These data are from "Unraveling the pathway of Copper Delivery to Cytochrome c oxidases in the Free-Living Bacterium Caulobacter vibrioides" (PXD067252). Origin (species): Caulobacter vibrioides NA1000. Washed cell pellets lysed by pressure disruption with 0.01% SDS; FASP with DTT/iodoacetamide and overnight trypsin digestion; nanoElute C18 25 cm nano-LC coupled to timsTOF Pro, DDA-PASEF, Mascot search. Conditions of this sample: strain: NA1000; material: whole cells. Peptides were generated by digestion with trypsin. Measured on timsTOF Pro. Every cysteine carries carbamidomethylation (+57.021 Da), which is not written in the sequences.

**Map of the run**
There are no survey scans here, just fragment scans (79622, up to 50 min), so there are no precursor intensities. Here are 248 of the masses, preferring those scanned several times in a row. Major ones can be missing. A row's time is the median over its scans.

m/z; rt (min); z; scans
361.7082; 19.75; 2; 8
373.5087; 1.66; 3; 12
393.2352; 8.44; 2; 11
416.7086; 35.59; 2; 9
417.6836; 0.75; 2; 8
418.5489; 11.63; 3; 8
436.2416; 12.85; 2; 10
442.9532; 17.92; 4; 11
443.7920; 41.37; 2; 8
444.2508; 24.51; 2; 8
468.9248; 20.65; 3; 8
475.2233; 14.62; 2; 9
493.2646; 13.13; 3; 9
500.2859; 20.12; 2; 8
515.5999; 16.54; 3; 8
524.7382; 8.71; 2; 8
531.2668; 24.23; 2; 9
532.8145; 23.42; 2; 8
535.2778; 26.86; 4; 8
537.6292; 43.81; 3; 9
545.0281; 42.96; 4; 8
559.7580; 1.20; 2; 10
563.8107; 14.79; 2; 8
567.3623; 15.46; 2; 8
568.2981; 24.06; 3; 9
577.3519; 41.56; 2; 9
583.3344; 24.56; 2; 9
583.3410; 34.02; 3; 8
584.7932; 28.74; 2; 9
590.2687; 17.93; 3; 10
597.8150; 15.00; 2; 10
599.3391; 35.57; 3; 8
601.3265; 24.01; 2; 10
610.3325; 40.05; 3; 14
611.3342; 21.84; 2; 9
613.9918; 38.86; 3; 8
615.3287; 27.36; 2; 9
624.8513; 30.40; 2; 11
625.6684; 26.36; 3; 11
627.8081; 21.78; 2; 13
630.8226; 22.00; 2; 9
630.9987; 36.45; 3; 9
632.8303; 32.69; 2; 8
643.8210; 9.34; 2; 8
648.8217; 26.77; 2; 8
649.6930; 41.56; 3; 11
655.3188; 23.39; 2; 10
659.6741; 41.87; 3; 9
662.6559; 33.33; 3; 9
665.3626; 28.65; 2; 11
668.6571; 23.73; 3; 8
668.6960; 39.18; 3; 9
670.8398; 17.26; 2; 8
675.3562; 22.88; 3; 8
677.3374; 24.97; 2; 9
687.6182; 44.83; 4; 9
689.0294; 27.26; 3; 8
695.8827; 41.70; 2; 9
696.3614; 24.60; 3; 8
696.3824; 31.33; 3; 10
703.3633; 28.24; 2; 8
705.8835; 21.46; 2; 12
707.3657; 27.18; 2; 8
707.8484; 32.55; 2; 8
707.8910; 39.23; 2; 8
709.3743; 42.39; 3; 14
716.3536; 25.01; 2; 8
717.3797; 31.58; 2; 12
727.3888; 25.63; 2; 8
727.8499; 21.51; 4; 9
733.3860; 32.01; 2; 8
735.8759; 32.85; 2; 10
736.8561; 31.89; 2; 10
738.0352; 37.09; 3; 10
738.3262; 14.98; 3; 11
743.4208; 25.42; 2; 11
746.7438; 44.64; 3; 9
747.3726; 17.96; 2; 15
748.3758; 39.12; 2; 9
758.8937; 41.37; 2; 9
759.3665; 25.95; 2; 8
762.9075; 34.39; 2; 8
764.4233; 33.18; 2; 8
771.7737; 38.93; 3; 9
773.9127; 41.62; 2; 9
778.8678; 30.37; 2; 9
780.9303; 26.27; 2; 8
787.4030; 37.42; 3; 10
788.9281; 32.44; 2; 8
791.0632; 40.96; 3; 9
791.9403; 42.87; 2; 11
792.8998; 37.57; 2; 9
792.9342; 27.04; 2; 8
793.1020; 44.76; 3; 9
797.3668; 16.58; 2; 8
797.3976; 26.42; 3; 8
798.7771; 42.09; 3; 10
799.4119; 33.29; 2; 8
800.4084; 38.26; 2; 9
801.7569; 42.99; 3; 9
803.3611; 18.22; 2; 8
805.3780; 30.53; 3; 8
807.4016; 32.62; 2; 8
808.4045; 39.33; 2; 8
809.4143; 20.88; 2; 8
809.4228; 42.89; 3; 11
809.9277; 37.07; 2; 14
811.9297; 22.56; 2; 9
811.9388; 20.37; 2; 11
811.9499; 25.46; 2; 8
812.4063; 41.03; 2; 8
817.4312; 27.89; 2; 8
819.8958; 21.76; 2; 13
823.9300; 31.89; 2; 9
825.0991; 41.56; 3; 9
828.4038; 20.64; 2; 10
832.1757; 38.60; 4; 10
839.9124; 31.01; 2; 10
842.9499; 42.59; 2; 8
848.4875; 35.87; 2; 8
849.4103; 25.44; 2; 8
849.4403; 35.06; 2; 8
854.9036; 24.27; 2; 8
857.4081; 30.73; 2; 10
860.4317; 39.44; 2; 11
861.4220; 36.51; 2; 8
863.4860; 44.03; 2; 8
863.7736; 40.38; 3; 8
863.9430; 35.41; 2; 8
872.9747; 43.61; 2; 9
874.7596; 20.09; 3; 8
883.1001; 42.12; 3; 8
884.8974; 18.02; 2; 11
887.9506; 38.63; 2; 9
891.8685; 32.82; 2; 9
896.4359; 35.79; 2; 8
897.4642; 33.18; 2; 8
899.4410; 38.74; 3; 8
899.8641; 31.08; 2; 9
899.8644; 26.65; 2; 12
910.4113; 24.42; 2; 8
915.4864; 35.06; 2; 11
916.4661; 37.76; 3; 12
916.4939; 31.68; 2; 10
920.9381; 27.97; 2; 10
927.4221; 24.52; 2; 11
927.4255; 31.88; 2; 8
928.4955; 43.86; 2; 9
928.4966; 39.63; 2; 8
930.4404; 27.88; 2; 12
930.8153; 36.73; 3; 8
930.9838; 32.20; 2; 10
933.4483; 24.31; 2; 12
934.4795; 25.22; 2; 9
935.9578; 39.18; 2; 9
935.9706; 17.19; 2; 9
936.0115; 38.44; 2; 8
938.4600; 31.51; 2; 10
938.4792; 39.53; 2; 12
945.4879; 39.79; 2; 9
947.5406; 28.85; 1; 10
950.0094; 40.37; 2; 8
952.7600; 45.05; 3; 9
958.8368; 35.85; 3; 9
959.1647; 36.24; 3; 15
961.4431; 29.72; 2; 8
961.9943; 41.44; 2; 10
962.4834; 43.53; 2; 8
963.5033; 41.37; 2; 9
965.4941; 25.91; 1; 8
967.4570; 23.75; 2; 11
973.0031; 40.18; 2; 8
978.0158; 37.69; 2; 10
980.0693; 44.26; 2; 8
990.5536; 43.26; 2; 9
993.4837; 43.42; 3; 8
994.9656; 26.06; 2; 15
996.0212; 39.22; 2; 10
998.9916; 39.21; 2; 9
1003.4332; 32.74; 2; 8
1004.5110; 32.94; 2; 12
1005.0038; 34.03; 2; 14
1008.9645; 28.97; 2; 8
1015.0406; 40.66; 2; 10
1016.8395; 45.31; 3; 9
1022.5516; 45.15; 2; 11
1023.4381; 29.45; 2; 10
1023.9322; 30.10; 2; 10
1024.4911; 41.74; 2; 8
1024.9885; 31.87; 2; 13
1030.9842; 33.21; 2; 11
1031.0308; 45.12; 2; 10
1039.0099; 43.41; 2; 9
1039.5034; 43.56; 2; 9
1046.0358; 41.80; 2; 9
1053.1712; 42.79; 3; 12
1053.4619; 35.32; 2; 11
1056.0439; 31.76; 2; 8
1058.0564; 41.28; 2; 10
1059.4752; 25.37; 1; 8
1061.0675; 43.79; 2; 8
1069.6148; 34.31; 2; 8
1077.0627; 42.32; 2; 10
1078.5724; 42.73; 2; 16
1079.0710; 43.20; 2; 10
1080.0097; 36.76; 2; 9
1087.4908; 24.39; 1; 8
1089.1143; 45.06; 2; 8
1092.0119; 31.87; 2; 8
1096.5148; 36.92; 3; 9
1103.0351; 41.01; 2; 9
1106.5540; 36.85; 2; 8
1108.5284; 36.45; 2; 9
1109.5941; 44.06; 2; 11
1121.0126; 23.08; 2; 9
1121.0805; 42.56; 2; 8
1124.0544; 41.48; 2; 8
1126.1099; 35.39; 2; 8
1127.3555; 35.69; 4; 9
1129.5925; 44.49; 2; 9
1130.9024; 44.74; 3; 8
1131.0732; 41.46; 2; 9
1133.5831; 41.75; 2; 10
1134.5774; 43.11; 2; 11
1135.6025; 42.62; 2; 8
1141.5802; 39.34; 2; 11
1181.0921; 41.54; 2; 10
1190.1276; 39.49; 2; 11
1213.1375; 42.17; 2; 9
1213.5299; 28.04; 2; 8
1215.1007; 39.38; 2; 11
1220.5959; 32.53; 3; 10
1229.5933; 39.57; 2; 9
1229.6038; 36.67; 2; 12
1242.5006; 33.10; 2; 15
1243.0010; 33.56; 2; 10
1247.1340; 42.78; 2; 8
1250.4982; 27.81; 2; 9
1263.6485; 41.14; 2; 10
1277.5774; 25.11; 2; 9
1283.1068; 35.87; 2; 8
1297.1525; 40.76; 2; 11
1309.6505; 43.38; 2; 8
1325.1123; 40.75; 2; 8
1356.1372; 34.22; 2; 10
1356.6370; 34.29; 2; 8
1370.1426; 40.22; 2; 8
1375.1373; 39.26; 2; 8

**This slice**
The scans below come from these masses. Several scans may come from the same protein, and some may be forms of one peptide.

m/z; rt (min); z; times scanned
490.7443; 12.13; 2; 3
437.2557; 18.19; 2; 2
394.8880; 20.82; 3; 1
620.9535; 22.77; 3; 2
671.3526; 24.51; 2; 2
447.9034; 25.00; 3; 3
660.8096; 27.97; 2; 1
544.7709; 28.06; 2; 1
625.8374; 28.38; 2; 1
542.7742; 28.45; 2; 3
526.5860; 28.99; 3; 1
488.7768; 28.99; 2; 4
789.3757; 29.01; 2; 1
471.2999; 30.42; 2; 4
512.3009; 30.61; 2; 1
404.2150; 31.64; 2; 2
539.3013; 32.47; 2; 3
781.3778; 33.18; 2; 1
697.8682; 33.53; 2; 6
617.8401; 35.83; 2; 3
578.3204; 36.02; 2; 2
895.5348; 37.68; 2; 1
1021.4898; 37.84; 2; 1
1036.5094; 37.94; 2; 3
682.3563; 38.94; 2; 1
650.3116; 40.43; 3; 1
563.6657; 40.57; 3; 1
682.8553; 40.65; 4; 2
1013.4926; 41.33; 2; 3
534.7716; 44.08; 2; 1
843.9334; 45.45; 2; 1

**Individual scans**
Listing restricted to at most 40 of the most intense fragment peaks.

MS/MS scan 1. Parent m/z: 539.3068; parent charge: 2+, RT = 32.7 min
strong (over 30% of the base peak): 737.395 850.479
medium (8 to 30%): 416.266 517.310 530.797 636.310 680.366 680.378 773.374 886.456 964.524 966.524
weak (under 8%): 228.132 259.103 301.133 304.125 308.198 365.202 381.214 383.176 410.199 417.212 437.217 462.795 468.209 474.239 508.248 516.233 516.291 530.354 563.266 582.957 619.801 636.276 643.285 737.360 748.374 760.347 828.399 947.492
Suggested sequence: LNLGYTIQR
Confidence: 99%
Alternatives: nothing close
Assignments: [(228.132, "b2"), (381.214, "b4-17"), (416.266, "y3"), (517.310, "y4"), (530.797, "p-17^2"), (680.378, "y5"), (737.395, "y6"), (850.479, "y7"), (947.492, "y8-17"), (964.524, "y8")]

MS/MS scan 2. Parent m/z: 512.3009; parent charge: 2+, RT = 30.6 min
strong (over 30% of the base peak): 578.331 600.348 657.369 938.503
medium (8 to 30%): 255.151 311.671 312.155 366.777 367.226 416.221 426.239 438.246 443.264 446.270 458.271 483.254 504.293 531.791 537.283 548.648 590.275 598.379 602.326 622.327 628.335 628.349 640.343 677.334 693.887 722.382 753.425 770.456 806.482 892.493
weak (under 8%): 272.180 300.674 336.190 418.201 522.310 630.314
Suggested sequence: unassigned

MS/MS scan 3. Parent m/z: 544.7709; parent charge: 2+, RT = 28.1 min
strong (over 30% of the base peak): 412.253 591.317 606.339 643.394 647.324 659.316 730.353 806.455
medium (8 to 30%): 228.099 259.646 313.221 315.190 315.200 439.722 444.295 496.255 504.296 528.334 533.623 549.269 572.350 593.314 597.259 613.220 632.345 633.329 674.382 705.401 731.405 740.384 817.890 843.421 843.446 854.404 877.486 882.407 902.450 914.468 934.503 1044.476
Suggested sequence: SSAIAYSSFR
Confidence: 99%
Alternatives: nothing close
Assignments: [(228.099, "b3-18"), (496.255, "y4"), (659.316, "y5"), (730.353, "y6"), (843.446, "y7"), (914.468, "y8")]

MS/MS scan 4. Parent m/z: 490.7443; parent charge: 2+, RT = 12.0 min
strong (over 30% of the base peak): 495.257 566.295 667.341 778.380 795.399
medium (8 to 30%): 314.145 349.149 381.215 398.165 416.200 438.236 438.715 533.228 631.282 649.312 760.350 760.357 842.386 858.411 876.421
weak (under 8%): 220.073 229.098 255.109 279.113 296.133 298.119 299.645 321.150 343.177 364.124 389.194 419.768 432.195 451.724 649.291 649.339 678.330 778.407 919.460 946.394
Suggested sequence: NAQTAGGYAK
Confidence: 99%
Alternatives: nothing close
Assignments: [(296.133, "b3-18"), (314.145, "b3"), (349.149, "int. AGGY"), (381.215, "y3"), (389.194, "y8-18^2"), (398.165, "b4-17"), (438.236, "y4"), (495.257, "y5"), (566.295, "y6"), (649.339, "y7-18"), (667.341, "y7"), (778.380, "y8-17"), (795.399, "y8")]

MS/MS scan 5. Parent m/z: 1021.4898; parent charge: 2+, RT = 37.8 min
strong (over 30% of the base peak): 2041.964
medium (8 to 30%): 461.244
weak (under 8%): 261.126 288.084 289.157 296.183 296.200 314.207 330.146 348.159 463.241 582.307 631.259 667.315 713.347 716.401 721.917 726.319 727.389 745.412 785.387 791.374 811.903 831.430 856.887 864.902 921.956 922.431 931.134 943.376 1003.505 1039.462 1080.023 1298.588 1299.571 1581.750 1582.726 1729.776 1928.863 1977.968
Suggested sequence: LSLM[Oxidation]PSVSATWADSQYNR
Confidence: 90%
Alternatives: nothing close
Assignments: [(289.157, "y2"), (296.200, "b3-18"), (314.207, "b3"), (348.159, "int. SLM[Oxidation]"), (461.244, "b4"), (667.315, "y5"), (791.374, "y14^2"), (831.430, "b8"), (864.902, "y15^2"), (1003.505, "b10"), (1039.462, "y8"), (1298.588, "y11"), (1581.750, "y14"), (1928.863, "y17"), (2041.964, "p")]

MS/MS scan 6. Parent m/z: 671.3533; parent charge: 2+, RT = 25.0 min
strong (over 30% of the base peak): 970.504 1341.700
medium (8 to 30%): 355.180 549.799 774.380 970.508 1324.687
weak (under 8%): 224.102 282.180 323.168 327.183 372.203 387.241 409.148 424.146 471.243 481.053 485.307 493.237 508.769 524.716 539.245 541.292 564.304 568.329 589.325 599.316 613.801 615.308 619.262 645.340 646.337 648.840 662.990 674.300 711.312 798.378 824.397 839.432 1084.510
Suggested sequence: WGKPVECGPALK
Confidence: 90%
Alternatives: nothing close
Assignments: [(282.180, "int. PAL"), (323.168, "y6^2"), (355.180, "b3-17"), (372.203, "b3"), (485.307, "y5"), (541.292, "y10-17^2"), (549.799, "y10^2"), (568.329, "b5"), (645.340, "y6"), (774.380, "y7"), (970.504, "y9"), (1341.700, "p")]

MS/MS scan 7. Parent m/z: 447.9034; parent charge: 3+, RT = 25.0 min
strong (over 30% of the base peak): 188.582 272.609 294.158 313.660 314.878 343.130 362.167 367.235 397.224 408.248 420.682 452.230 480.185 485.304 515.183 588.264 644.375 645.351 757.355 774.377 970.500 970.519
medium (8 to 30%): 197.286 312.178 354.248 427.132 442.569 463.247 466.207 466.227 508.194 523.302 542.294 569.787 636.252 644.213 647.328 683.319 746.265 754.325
The same neutral mass as scan 6, at another charge and at about the same time. Recurring here: scan 6's y5, y6, y7 and y9.
Suggested sequence: WGKPVECGPALK
Confidence: 90%
Alternatives: nothing close
Assignments: [(420.682, "b7-17^2"), (452.230, "b4-17"), (485.304, "y5"), (645.351, "y6"), (757.355, "y7-17"), (774.377, "y7"), (970.500, "y9")]

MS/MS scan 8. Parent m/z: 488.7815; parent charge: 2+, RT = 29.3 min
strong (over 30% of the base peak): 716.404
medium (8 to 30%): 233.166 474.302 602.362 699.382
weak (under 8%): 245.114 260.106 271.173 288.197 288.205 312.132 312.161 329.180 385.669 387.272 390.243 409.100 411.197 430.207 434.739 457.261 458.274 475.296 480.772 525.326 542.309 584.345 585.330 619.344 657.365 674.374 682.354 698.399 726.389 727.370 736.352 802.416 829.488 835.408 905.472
Suggested sequence: FINQSVLR
Confidence: 99%
Alternatives: nothing close
Assignments: [(233.166, "a2"), (271.173, "y2-17"), (288.205, "y2"), (387.272, "y3"), (474.302, "y4"), (584.345, "y5-18"), (585.330, "y5-17"), (602.362, "y5"), (698.399, "y6-18"), (699.382, "y6-17"), (716.404, "y6"), (829.488, "y7")]

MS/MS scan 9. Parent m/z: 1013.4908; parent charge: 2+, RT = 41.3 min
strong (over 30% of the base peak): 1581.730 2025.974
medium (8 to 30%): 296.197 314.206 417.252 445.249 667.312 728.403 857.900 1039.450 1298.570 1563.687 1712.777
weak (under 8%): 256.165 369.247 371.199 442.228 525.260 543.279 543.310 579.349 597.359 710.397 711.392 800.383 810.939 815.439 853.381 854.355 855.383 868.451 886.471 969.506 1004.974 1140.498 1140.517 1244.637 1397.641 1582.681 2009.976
Compared with scan 5, the neutral mass is about 16.00 Da lighter. The peaks in common include scan 5's b3, y5, y8, y11 and y14. Moved by the same mass: scan 5's b4 to 445.249, b8 to 815.439.
Suggested sequence: LSLMPSVSATWADSQYNR
Confidence: 99%
Alternatives: nothing close
Assignments: [(296.197, "b3-18"), (314.206, "b3"), (417.252, "a4"), (442.228, "int. PSVSA"), (445.249, "b4"), (543.279, "int. PSVSAT"), (667.312, "y5"), (710.397, "b7-18"), (728.403, "b7"), (815.439, "b8"), (853.381, "y7"), (868.451, "b9-18"), (886.471, "b9"), (969.506, "b10-18"), (1004.974, "p-17^2"), (1039.450, "y8"), (1140.498, "y9"), (1244.637, "b12"), (1298.570, "y11"), (1397.641, "y12"), (1581.730, "y14"), (1712.777, "y15"), (2025.974, "p")]

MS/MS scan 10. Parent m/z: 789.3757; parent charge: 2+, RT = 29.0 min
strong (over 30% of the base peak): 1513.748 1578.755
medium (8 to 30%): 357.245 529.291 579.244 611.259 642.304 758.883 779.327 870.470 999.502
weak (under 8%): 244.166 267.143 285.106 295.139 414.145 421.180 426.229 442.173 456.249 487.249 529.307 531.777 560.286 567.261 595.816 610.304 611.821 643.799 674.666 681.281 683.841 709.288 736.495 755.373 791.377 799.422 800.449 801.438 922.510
Suggested sequence: FFM[Oxidation]HEAGGGVGDLPK
Confidence: 99%
Alternatives: nothing close
Assignments: [(244.166, "y2"), (267.143, "a2"), (295.139, "b2"), (357.245, "y3"), (442.173, "b3"), (529.291, "y5"), (560.286, "y12-17^2"), (579.244, "b4"), (610.304, "y13-64^2"), (611.259, "b12^2"), (642.304, "y13^2"), (779.327, "b6"), (799.422, "y9"), (870.470, "y10"), (999.502, "y11")]

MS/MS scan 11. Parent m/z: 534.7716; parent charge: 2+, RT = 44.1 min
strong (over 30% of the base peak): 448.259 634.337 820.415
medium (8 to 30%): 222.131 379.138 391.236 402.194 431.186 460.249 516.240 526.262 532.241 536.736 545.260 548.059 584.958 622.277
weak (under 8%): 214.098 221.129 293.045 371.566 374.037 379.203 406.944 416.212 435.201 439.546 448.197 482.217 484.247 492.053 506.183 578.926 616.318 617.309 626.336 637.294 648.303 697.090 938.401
Suggested sequence: TFWWGPFK
Confidence: 99%
Alternatives: nothing close
Assignments: [(221.129, "a2"), (391.236, "y3"), (402.194, "y6-17^2"), (435.201, "b3"), (448.259, "y4"), (484.247, "y7^2"), (526.262, "p-17^2"), (617.309, "y5-17"), (634.337, "y5"), (820.415, "y6")]

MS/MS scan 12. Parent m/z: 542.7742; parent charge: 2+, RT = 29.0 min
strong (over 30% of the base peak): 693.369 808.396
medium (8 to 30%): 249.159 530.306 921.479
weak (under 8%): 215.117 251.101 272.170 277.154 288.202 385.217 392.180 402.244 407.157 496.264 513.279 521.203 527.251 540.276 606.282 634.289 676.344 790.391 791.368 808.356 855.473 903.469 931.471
Suggested sequence: YLDYQNLR
Confidence: 99%
Alternatives: nothing close
Assignments: [(249.159, "a2"), (277.154, "b2"), (288.202, "y2"), (385.217, "y3-17"), (392.180, "b3"), (402.244, "y3"), (407.157, "int. DYQ"), (513.279, "y4-17"), (521.203, "int. DYQN"), (530.306, "y4"), (676.344, "y5-17"), (693.369, "y5"), (790.391, "y6-18"), (791.368, "y6-17"), (808.396, "y6"), (903.469, "y7-18"), (921.479, "y7")]

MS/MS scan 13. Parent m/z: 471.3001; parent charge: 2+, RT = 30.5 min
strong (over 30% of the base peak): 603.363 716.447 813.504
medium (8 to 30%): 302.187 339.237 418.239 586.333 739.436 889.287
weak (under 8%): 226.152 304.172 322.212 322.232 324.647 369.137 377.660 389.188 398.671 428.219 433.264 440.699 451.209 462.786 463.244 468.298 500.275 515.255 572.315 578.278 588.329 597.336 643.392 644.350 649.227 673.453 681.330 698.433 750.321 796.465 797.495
Suggested sequence: KPLPAFLR
Confidence: 90%
Alternatives: nothing close
Assignments: [(226.152, "b2"), (302.187, "y5^2"), (322.212, "b3-17"), (339.237, "b3"), (418.239, "y3-17"), (462.786, "p-17^2"), (586.333, "y5-17"), (603.363, "y5"), (716.447, "y6"), (796.465, "y7-17"), (813.504, "y7")]

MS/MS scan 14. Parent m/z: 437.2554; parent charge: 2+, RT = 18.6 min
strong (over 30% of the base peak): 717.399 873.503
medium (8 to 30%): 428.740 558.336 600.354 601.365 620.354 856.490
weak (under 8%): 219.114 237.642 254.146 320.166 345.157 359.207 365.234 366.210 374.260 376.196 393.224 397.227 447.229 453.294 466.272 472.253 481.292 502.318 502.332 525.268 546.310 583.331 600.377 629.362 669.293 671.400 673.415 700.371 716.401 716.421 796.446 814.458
Suggested sequence: RPGVAFAR
Confidence: 90%
Alternatives: nothing close
Assignments: [(359.207, "y7^2"), (376.196, "y3-17"), (393.224, "y3"), (428.740, "p-17^2"), (447.229, "y4-17"), (453.294, "a5"), (481.292, "b5"), (546.310, "y5-17"), (620.354, "y6"), (700.371, "y7-17"), (717.399, "y7"), (873.503, "p")]

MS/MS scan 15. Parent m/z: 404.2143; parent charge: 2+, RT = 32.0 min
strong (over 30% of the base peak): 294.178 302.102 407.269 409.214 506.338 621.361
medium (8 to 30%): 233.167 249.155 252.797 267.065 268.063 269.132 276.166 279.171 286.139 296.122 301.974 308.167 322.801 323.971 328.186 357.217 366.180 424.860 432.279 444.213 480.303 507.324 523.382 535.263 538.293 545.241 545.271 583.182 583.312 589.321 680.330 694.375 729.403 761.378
Suggested sequence: DADVLFK
Confidence: 99%
Alternatives: nothing close
Assignments: [(294.178, "y2"), (302.102, "b3"), (328.186, "int. DVL"), (407.269, "y3"), (506.338, "y4"), (621.361, "y5")]

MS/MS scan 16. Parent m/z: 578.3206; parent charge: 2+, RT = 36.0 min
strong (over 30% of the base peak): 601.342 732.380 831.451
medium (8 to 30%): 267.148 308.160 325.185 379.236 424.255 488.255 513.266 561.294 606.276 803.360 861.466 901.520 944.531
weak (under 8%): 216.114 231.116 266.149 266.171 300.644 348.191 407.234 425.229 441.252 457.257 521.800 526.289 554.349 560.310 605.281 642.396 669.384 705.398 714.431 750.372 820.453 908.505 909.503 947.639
Suggested sequence: NPLVMLGNAAR
Confidence: 99%
Alternatives: nothing close
Assignments: [(231.116, "int. VM"), (308.160, "b3-17"), (325.185, "b3"), (424.255, "b4"), (441.252, "int. PLVM"), (488.255, "y5"), (601.342, "y6"), (732.380, "y7"), (831.451, "y8"), (944.531, "y9")]

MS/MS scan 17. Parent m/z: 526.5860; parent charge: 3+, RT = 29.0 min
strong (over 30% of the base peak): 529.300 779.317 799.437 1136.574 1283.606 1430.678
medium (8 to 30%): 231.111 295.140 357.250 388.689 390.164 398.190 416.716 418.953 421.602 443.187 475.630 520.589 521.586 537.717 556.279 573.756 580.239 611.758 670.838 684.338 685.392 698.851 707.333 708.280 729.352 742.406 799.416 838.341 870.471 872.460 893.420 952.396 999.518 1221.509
Same neutral mass as scan 10, in a different charge state and at about the same time. The peaks in common include that scan's b2, b6, y3, y5, y9, y10 and y11.
Suggested sequence: FFM[Oxidation]HEAGGGVGDLPK
Confidence: 99%
Alternatives: nothing close
Assignments: [(295.140, "b2"), (357.250, "y3"), (390.164, "b6^2"), (520.589, "p-18^3"), (529.300, "y5"), (685.392, "y7"), (707.333, "y14-17^2"), (708.280, "b5"), (742.406, "y8"), (779.317, "b6"), (799.437, "y9"), (870.471, "y10"), (999.518, "y11"), (1136.574, "y12"), (1221.509, "b12"), (1283.606, "y13"), (1430.678, "y14")]

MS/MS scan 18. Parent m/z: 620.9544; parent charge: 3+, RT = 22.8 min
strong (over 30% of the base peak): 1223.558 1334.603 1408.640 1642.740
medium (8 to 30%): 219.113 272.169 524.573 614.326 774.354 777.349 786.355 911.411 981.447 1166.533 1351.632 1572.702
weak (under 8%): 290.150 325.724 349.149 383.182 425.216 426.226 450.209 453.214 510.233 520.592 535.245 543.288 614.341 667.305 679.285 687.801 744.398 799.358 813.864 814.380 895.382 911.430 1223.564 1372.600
Suggested sequence: AFAYGQGPSAHCAAAEPR
Confidence: 99%
Alternatives: nothing close
Assignments: [(219.113, "b2"), (272.169, "y2"), (290.150, "b3"), (349.149, "int. YGQ"), (425.216, "a4"), (453.214, "b4"), (510.233, "b5"), (524.573, "y15^3"), (535.245, "y10^2"), (543.288, "y5"), (614.326, "y6"), (667.305, "y13-18^2"), (774.354, "y7"), (777.349, "y15-18^2"), (786.355, "y15^2"), (911.411, "y8"), (1166.533, "y11"), (1223.558, "y12"), (1334.603, "y13-17"), (1408.640, "y14"), (1642.740, "y16")]

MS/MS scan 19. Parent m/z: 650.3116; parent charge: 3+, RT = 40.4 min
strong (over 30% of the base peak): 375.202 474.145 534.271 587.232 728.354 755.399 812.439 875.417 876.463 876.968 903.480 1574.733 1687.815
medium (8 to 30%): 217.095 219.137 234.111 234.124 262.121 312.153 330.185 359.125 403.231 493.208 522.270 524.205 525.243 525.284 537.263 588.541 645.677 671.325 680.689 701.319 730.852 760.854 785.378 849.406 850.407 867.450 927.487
Suggested sequence: NFIGGEDDLLFGHMGAAGK
Confidence: 90%
Alternatives: nothing close
Assignments: [(234.124, "a2"), (262.121, "b2"), (375.202, "b3"), (403.231, "y5"), (534.271, "y6"), (671.325, "y7"), (728.354, "y8"), (730.852, "y14^2"), (875.417, "y9"), (1574.733, "y16"), (1687.815, "y17")]

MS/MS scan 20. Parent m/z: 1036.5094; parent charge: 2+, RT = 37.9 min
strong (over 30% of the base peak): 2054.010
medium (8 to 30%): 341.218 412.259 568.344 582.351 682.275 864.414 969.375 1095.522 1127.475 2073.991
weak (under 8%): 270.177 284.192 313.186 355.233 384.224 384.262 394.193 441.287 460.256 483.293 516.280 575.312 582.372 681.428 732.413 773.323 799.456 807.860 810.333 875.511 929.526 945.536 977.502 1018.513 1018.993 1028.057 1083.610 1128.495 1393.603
Suggested sequence: AVVGIAAVYTPGYQGGDDYR
Confidence: 90%
Alternatives: nothing close
Assignments: [(270.177, "b3"), (313.186, "int. GIAA"), (341.218, "int. VGIA"), (355.233, "int. IAAV"), (582.351, "b7"), (681.428, "b8"), (682.275, "y6"), (807.860, "y15-18^2"), (810.333, "y7"), (864.414, "y16-18^2"), (945.536, "b10"), (1127.475, "y10")]

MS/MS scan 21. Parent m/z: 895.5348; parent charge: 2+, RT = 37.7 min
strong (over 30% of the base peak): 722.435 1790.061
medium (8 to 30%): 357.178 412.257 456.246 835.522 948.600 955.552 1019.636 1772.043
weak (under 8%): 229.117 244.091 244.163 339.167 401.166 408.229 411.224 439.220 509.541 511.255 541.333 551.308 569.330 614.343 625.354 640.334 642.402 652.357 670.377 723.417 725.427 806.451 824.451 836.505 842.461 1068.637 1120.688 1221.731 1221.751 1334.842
Suggested sequence: QDIVITTALIPGRPAPK
Confidence: 99%
Alternatives: nothing close
Assignments: [(229.117, "int. DI"), (244.091, "b2"), (244.163, "y2"), (339.167, "b3-18"), (357.178, "b3"), (412.257, "y4"), (439.220, "b4-17"), (456.246, "b4"), (541.333, "a5"), (569.330, "b5"), (652.357, "b6-18"), (670.377, "b6"), (722.435, "y7"), (824.451, "b8-18"), (835.522, "y8"), (842.461, "b8"), (948.600, "y9"), (955.552, "b9"), (1019.636, "y10"), (1068.637, "b10"), (1120.688, "y11"), (1221.731, "y12"), (1790.061, "p")]

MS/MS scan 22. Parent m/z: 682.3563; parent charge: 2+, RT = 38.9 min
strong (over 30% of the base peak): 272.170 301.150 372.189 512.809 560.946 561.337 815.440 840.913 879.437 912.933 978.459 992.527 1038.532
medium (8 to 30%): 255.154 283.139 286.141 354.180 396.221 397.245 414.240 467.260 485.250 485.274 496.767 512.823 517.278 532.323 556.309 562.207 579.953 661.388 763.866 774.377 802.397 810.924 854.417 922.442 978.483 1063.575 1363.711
Suggested sequence: AGATAIAM[Oxidation]EFIPR
Confidence: 99%
Alternatives: nothing close
Assignments: [(272.170, "y2"), (283.139, "b4-18"), (301.150, "b4"), (354.180, "b5-18"), (372.189, "b5"), (467.260, "b6-18"), (485.274, "b6"), (496.767, "y8^2"), (532.323, "y4"), (556.309, "b7"), (815.440, "y7-64"), (879.437, "y7"), (992.527, "y8"), (1063.575, "y9"), (1363.711, "p")]

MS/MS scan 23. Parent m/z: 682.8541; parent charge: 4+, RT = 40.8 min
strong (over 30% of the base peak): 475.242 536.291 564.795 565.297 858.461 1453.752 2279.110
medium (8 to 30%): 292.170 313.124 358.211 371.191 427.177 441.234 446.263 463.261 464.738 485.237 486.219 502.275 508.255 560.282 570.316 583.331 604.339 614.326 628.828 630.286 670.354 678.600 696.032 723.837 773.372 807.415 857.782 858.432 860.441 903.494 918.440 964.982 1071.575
Suggested sequence: GTGSLVEHHPLFPEGVNVGFAHIASR
Confidence: 90%
Alternatives: nothing close
Assignments: [(292.170, "y5^2"), (358.211, "int. PLF"), (508.255, "b10^2"), (536.291, "y10^2"), (564.795, "b11^2"), (565.297, "b11^2+i"), (583.331, "y5"), (614.326, "y12^2"), (670.354, "y13-17^2"), (678.600, "p-17^4"), (858.461, "y8"), (918.440, "b9"), (1071.575, "y10"), (1453.752, "y14")]

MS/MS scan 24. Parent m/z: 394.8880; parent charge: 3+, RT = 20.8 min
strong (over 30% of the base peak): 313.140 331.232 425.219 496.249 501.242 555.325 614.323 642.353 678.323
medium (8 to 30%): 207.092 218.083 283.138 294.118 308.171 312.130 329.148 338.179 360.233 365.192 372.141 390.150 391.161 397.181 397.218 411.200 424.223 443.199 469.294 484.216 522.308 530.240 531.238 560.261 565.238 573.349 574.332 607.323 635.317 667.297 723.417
Suggested sequence: QAELVSSHIAK
Confidence: 90%
Alternatives: nothing close
Assignments: [(329.148, "b3"), (331.232, "y3"), (424.223, "b4-18"), (555.325, "y5"), (642.353, "y6"), (723.417, "y7-18")]

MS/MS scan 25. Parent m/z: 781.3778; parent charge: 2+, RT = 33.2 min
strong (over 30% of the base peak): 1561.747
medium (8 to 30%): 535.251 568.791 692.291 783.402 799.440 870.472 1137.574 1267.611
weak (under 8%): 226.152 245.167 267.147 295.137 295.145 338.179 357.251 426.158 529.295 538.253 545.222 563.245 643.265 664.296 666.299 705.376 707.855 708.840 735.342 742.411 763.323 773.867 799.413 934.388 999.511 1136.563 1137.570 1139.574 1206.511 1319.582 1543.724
Against scan 17, the neutral mass is about 16.00 Da lighter. Recurring here: that scan's b2, y3, y5, y8, y9, y10, y11 and y12. Moved by the same mass: that scan's b5 to 692.291, b6 to 763.323, y13 to 1267.611.
Suggested sequence: FFMHEAGGGVGDLPK
Confidence: 99%
Alternatives: nothing close
Assignments: [(267.147, "a2"), (295.145, "b2"), (357.251, "y3"), (529.295, "y5"), (535.251, "a4"), (545.222, "int. FMHE"), (563.245, "b4"), (568.791, "y12^2"), (664.296, "a5"), (692.291, "b5"), (742.411, "y8"), (763.323, "b6"), (799.440, "y9"), (870.472, "y10"), (934.388, "b9"), (999.511, "y11"), (1136.563, "y12"), (1137.570, "y12+i"), (1267.611, "y13"), (1561.747, "p")]

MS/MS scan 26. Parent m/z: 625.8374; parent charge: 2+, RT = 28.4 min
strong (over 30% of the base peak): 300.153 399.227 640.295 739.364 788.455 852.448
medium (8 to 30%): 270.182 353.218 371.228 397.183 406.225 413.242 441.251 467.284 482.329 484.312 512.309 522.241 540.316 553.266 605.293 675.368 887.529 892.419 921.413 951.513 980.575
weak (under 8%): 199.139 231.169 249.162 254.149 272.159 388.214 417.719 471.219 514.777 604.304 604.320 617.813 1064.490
Suggested sequence: LGEVLVSM[Oxidation]SATK
Confidence: 99%
Alternatives: nothing close
Assignments: [(272.159, "a3"), (300.153, "b3"), (371.228, "a4"), (388.214, "y4-18"), (399.227, "b4"), (406.225, "y4"), (417.719, "y8-18^2"), (484.312, "a5"), (512.309, "b5"), (553.266, "y5"), (640.295, "y6"), (675.368, "y7-64"), (739.364, "y7"), (852.448, "y8"), (951.513, "y9")]

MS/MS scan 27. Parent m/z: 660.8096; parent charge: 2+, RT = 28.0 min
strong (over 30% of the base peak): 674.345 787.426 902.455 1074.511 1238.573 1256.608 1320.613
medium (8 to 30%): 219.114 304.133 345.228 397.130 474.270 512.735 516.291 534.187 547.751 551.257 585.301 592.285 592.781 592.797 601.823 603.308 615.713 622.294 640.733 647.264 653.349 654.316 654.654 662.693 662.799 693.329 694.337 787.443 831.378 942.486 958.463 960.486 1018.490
Suggested sequence: M[Oxidation]VGDDIAEEGIR
Confidence: 99%
Alternatives: nothing close
Assignments: [(219.114, "a2"), (304.133, "b3"), (345.228, "y3"), (474.270, "y4"), (534.187, "b5"), (585.301, "y5-18"), (603.308, "y5"), (647.264, "b6"), (674.345, "y6"), (787.426, "y7"), (902.455, "y8"), (1074.511, "y10"), (1320.613, "p")]

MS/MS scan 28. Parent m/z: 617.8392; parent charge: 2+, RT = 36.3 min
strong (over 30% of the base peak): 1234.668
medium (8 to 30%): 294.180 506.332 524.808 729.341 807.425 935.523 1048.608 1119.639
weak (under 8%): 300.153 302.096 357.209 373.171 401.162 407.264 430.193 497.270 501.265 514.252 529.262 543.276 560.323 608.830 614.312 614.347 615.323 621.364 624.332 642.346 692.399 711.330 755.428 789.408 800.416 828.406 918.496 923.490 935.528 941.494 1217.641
Against scan 15, this peptide measures about 427.25 Da heavier. The peaks in common include scan 15's y2, y3, y4 and y5. Moved by the same mass: scan 15's b3 to 729.341 (b7 here).
Suggested sequence: DALKDADVLFK
Confidence: 99%
Alternatives: nothing close
Assignments: [(294.180, "y2"), (300.153, "b3"), (302.096, "int. DAD"), (407.264, "y3"), (430.193, "int. KDAD"), (506.332, "y4"), (524.808, "y9^2"), (543.276, "b5"), (560.323, "y10^2"), (608.830, "p-18^2"), (614.312, "b6"), (621.364, "y5"), (692.399, "y6"), (711.330, "b7-18"), (729.341, "b7"), (789.408, "y7-18"), (800.416, "a8"), (807.425, "y7"), (828.406, "b8"), (918.496, "y8-17"), (923.490, "b9-18"), (935.523, "y8"), (941.494, "b9"), (1048.608, "y9"), (1119.639, "y10"), (1234.668, "p")]

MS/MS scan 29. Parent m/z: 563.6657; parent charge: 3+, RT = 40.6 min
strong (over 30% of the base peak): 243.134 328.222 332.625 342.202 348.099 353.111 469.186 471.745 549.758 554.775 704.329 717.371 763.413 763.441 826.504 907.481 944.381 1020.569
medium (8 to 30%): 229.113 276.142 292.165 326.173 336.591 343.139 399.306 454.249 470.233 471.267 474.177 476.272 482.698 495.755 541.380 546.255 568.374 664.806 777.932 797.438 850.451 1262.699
Suggested sequence: TLLVEIIGSPEVYKK
Confidence: 90%
Alternatives: nothing close
Assignments: [(326.173, "int. PEV"), (328.222, "b3"), (342.202, "int. LVE"), (454.249, "y8^2"), (763.441, "y6"), (850.451, "y7"), (907.481, "y8"), (1020.569, "y9"), (1262.699, "y11")]

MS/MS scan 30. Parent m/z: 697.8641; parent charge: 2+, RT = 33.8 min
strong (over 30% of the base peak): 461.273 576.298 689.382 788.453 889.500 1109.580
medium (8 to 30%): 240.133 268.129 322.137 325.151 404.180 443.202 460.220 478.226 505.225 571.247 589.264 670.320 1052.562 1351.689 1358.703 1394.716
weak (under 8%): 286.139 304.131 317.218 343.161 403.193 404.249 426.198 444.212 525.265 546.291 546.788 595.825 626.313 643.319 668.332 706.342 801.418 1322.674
Suggested sequence: EGVGYTVLDGSAVK
Confidence: 99%
Alternatives: nothing close
Assignments: [(268.129, "b3-18"), (286.139, "b3"), (304.131, "int. GYT-18"), (317.218, "y3"), (322.137, "int. GYT"), (325.151, "b4-18"), (343.161, "b4"), (404.249, "y4"), (461.273, "y5"), (546.291, "y11-18^2"), (546.788, "y11-17^2"), (576.298, "y6"), (589.264, "b6-18"), (595.825, "y12-18^2"), (689.382, "y7"), (706.342, "b7"), (788.453, "y8"), (801.418, "b8-18"), (889.500, "y9"), (1052.562, "y10"), (1109.580, "y11"), (1394.716, "p")]

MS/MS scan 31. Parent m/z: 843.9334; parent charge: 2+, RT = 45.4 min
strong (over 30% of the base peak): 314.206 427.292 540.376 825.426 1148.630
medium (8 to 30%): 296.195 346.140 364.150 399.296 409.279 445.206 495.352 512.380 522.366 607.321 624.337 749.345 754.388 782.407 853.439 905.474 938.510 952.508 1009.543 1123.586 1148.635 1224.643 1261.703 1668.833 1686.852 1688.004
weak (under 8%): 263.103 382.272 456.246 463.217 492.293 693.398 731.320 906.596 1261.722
Suggested sequence: FDTVTNALAFDAFVR
Confidence: 99%
Alternatives: nothing close
Assignments: [(263.103, "b2"), (346.140, "b3-18"), (364.150, "b3"), (445.206, "b4-18"), (463.217, "b4"), (492.293, "y4"), (607.321, "y5"), (749.345, "b7"), (754.388, "y6"), (825.426, "y7"), (938.510, "y8"), (1009.543, "y9"), (1123.586, "y10"), (1224.643, "y11"), (1686.852, "p")]
Likely also present: LSLLLPVVAGTPAPDPK (2+, m/z 844.51): b3 314.206, b4 427.292, y4 456.246, b5 540.376, y6 624.337, y8 782.407, y9 853.439, b9 906.596, y10 952.508, y12 1148.630, y13 1261.722

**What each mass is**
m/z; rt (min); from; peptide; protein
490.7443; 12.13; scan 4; NAQTAGGYAK; NAD(P) transhydrogenase subunit alpha part 1 (A0A0H3CC88)
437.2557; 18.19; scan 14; RPGVAFAR; hfsL
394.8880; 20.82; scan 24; QAELVSSHIAK; NAD(P) transhydrogenase subunit alpha part 1 (A0A0H3CC88)
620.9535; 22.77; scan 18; AFAYGQGPSAHCAAAEPR; hfsL
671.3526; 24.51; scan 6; WGKPVECGPALK; Ferritin-like superfamily protein (A0A0H3CDI1)
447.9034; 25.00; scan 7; WGKPVECGPALK; Ferritin-like superfamily protein (A0A0H3CDI1)
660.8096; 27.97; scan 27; M[Oxidation]VGDDIAEEGIR; Ferritin-like superfamily protein (A0A0H3CDI1)
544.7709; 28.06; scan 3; SSAIAYSSFR; 2-polyprenyl-6-methoxyphenol hydroxylase (A0A0H3C4H9)
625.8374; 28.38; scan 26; LGEVLVSM[Oxidation]SATK; CC_0351
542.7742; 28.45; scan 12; YLDYQNLR; Superoxide dismutase (A0A0H3CDZ7)
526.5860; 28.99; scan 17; FFM[Oxidation]HEAGGGVGDLPK; 2-polyprenyl-6-methoxyphenol hydroxylase (A0A0H3C4H9)
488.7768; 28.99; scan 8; FINQSVLR; Ferritin-like superfamily protein (A0A0H3CDI1)
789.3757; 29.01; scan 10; FFM[Oxidation]HEAGGGVGDLPK; 2-polyprenyl-6-methoxyphenol hydroxylase (A0A0H3C4H9)
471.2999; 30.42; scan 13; KPLPAFLR; 2-polyprenyl-6-methoxyphenol hydroxylase (A0A0H3C4H9)
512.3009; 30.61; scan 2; unknown; -
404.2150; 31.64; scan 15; DADVLFK; NAD(P) transhydrogenase subunit alpha part 1 (A0A0H3CC88)
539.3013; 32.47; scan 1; LNLGYTIQR; hfsL
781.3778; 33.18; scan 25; FFMHEAGGGVGDLPK; 2-polyprenyl-6-methoxyphenol hydroxylase (A0A0H3C4H9)
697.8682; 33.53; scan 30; EGVGYTVLDGSAVK; CC_0351
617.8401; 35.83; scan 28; DALKDADVLFK; NAD(P) transhydrogenase subunit alpha part 1 (A0A0H3CC88)
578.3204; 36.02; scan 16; NPLVMLGNAAR; Glycosyltransferase (A0A0H3C8N1)
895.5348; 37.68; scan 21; QDIVITTALIPGRPAPK; NAD(P) transhydrogenase subunit alpha part 1 (A0A0H3CC88)
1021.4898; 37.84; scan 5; LSLM[Oxidation]PSVSATWADSQYNR; CC_0351
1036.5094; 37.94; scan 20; AVVGIAAVYTPGYQGGDDYR; CC_0351
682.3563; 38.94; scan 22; AGATAIAM[Oxidation]EFIPR; NAD(P) transhydrogenase subunit alpha part 1 (A0A0H3CC88)
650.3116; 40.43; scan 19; NFIGGEDDLLFGHMGAAGK; hfsL
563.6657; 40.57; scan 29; TLLVEIIGSPEVYKK; Ferritin-like superfamily protein (A0A0H3CDI1)
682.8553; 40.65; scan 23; GTGSLVEHHPLFPEGVNVGFAHIASR; dapF
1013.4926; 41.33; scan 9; LSLMPSVSATWADSQYNR; CC_0351
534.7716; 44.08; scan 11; TFWWGPFK; hfsL
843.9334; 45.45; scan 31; FDTVTNALAFDAFVR; 2-polyprenyl-6-methoxyphenol hydroxylase (A0A0H3C4H9)

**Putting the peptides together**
- Scans 1, 11, 14, 18 and 19: 5 peptides of Holdfast glycosyl transferase family 2 protein HfsL (hfsL, A0A0H3C8V6). These scans cover residues 70-77, 180-198, 217-243 and 291-298 of its 306 residues.
- Scans 3, 10, 13, 17, 25 and 31: 4 peptides of 2-polyprenyl-6-methoxyphenol hydroxylase (CCNA_00106, A0A0H3C4H9). These scans cover residues 56-65, 100-107, 357-371 and 400-414 of its 421 residues.
- Scans 4, 15, 21, 22, 24 and 28: 6 peptides of NAD(P) transhydrogenase subunit alpha part 1 (CCNA_03414, A0A0H3CC88). These scans cover residues 66-76, 113-125, 226-235 and 245-272 of its 380 residues.
- Scans 5, 9, 20, 26 and 30: 4 peptides of Putative outer membrane protein CC_0351 (CC_0351, Q9AB80). These scans cover residues 34-53, 73-86, 123-134 and 159-176 of its 254 residues.
- Scans 6, 7, 8, 27 and 29: 4 peptides of Ferritin-like superfamily protein (CCNA_03593, A0A0H3CDI1). These scans cover residues 96-103, 157-183 and 344-355 of its 375 residues.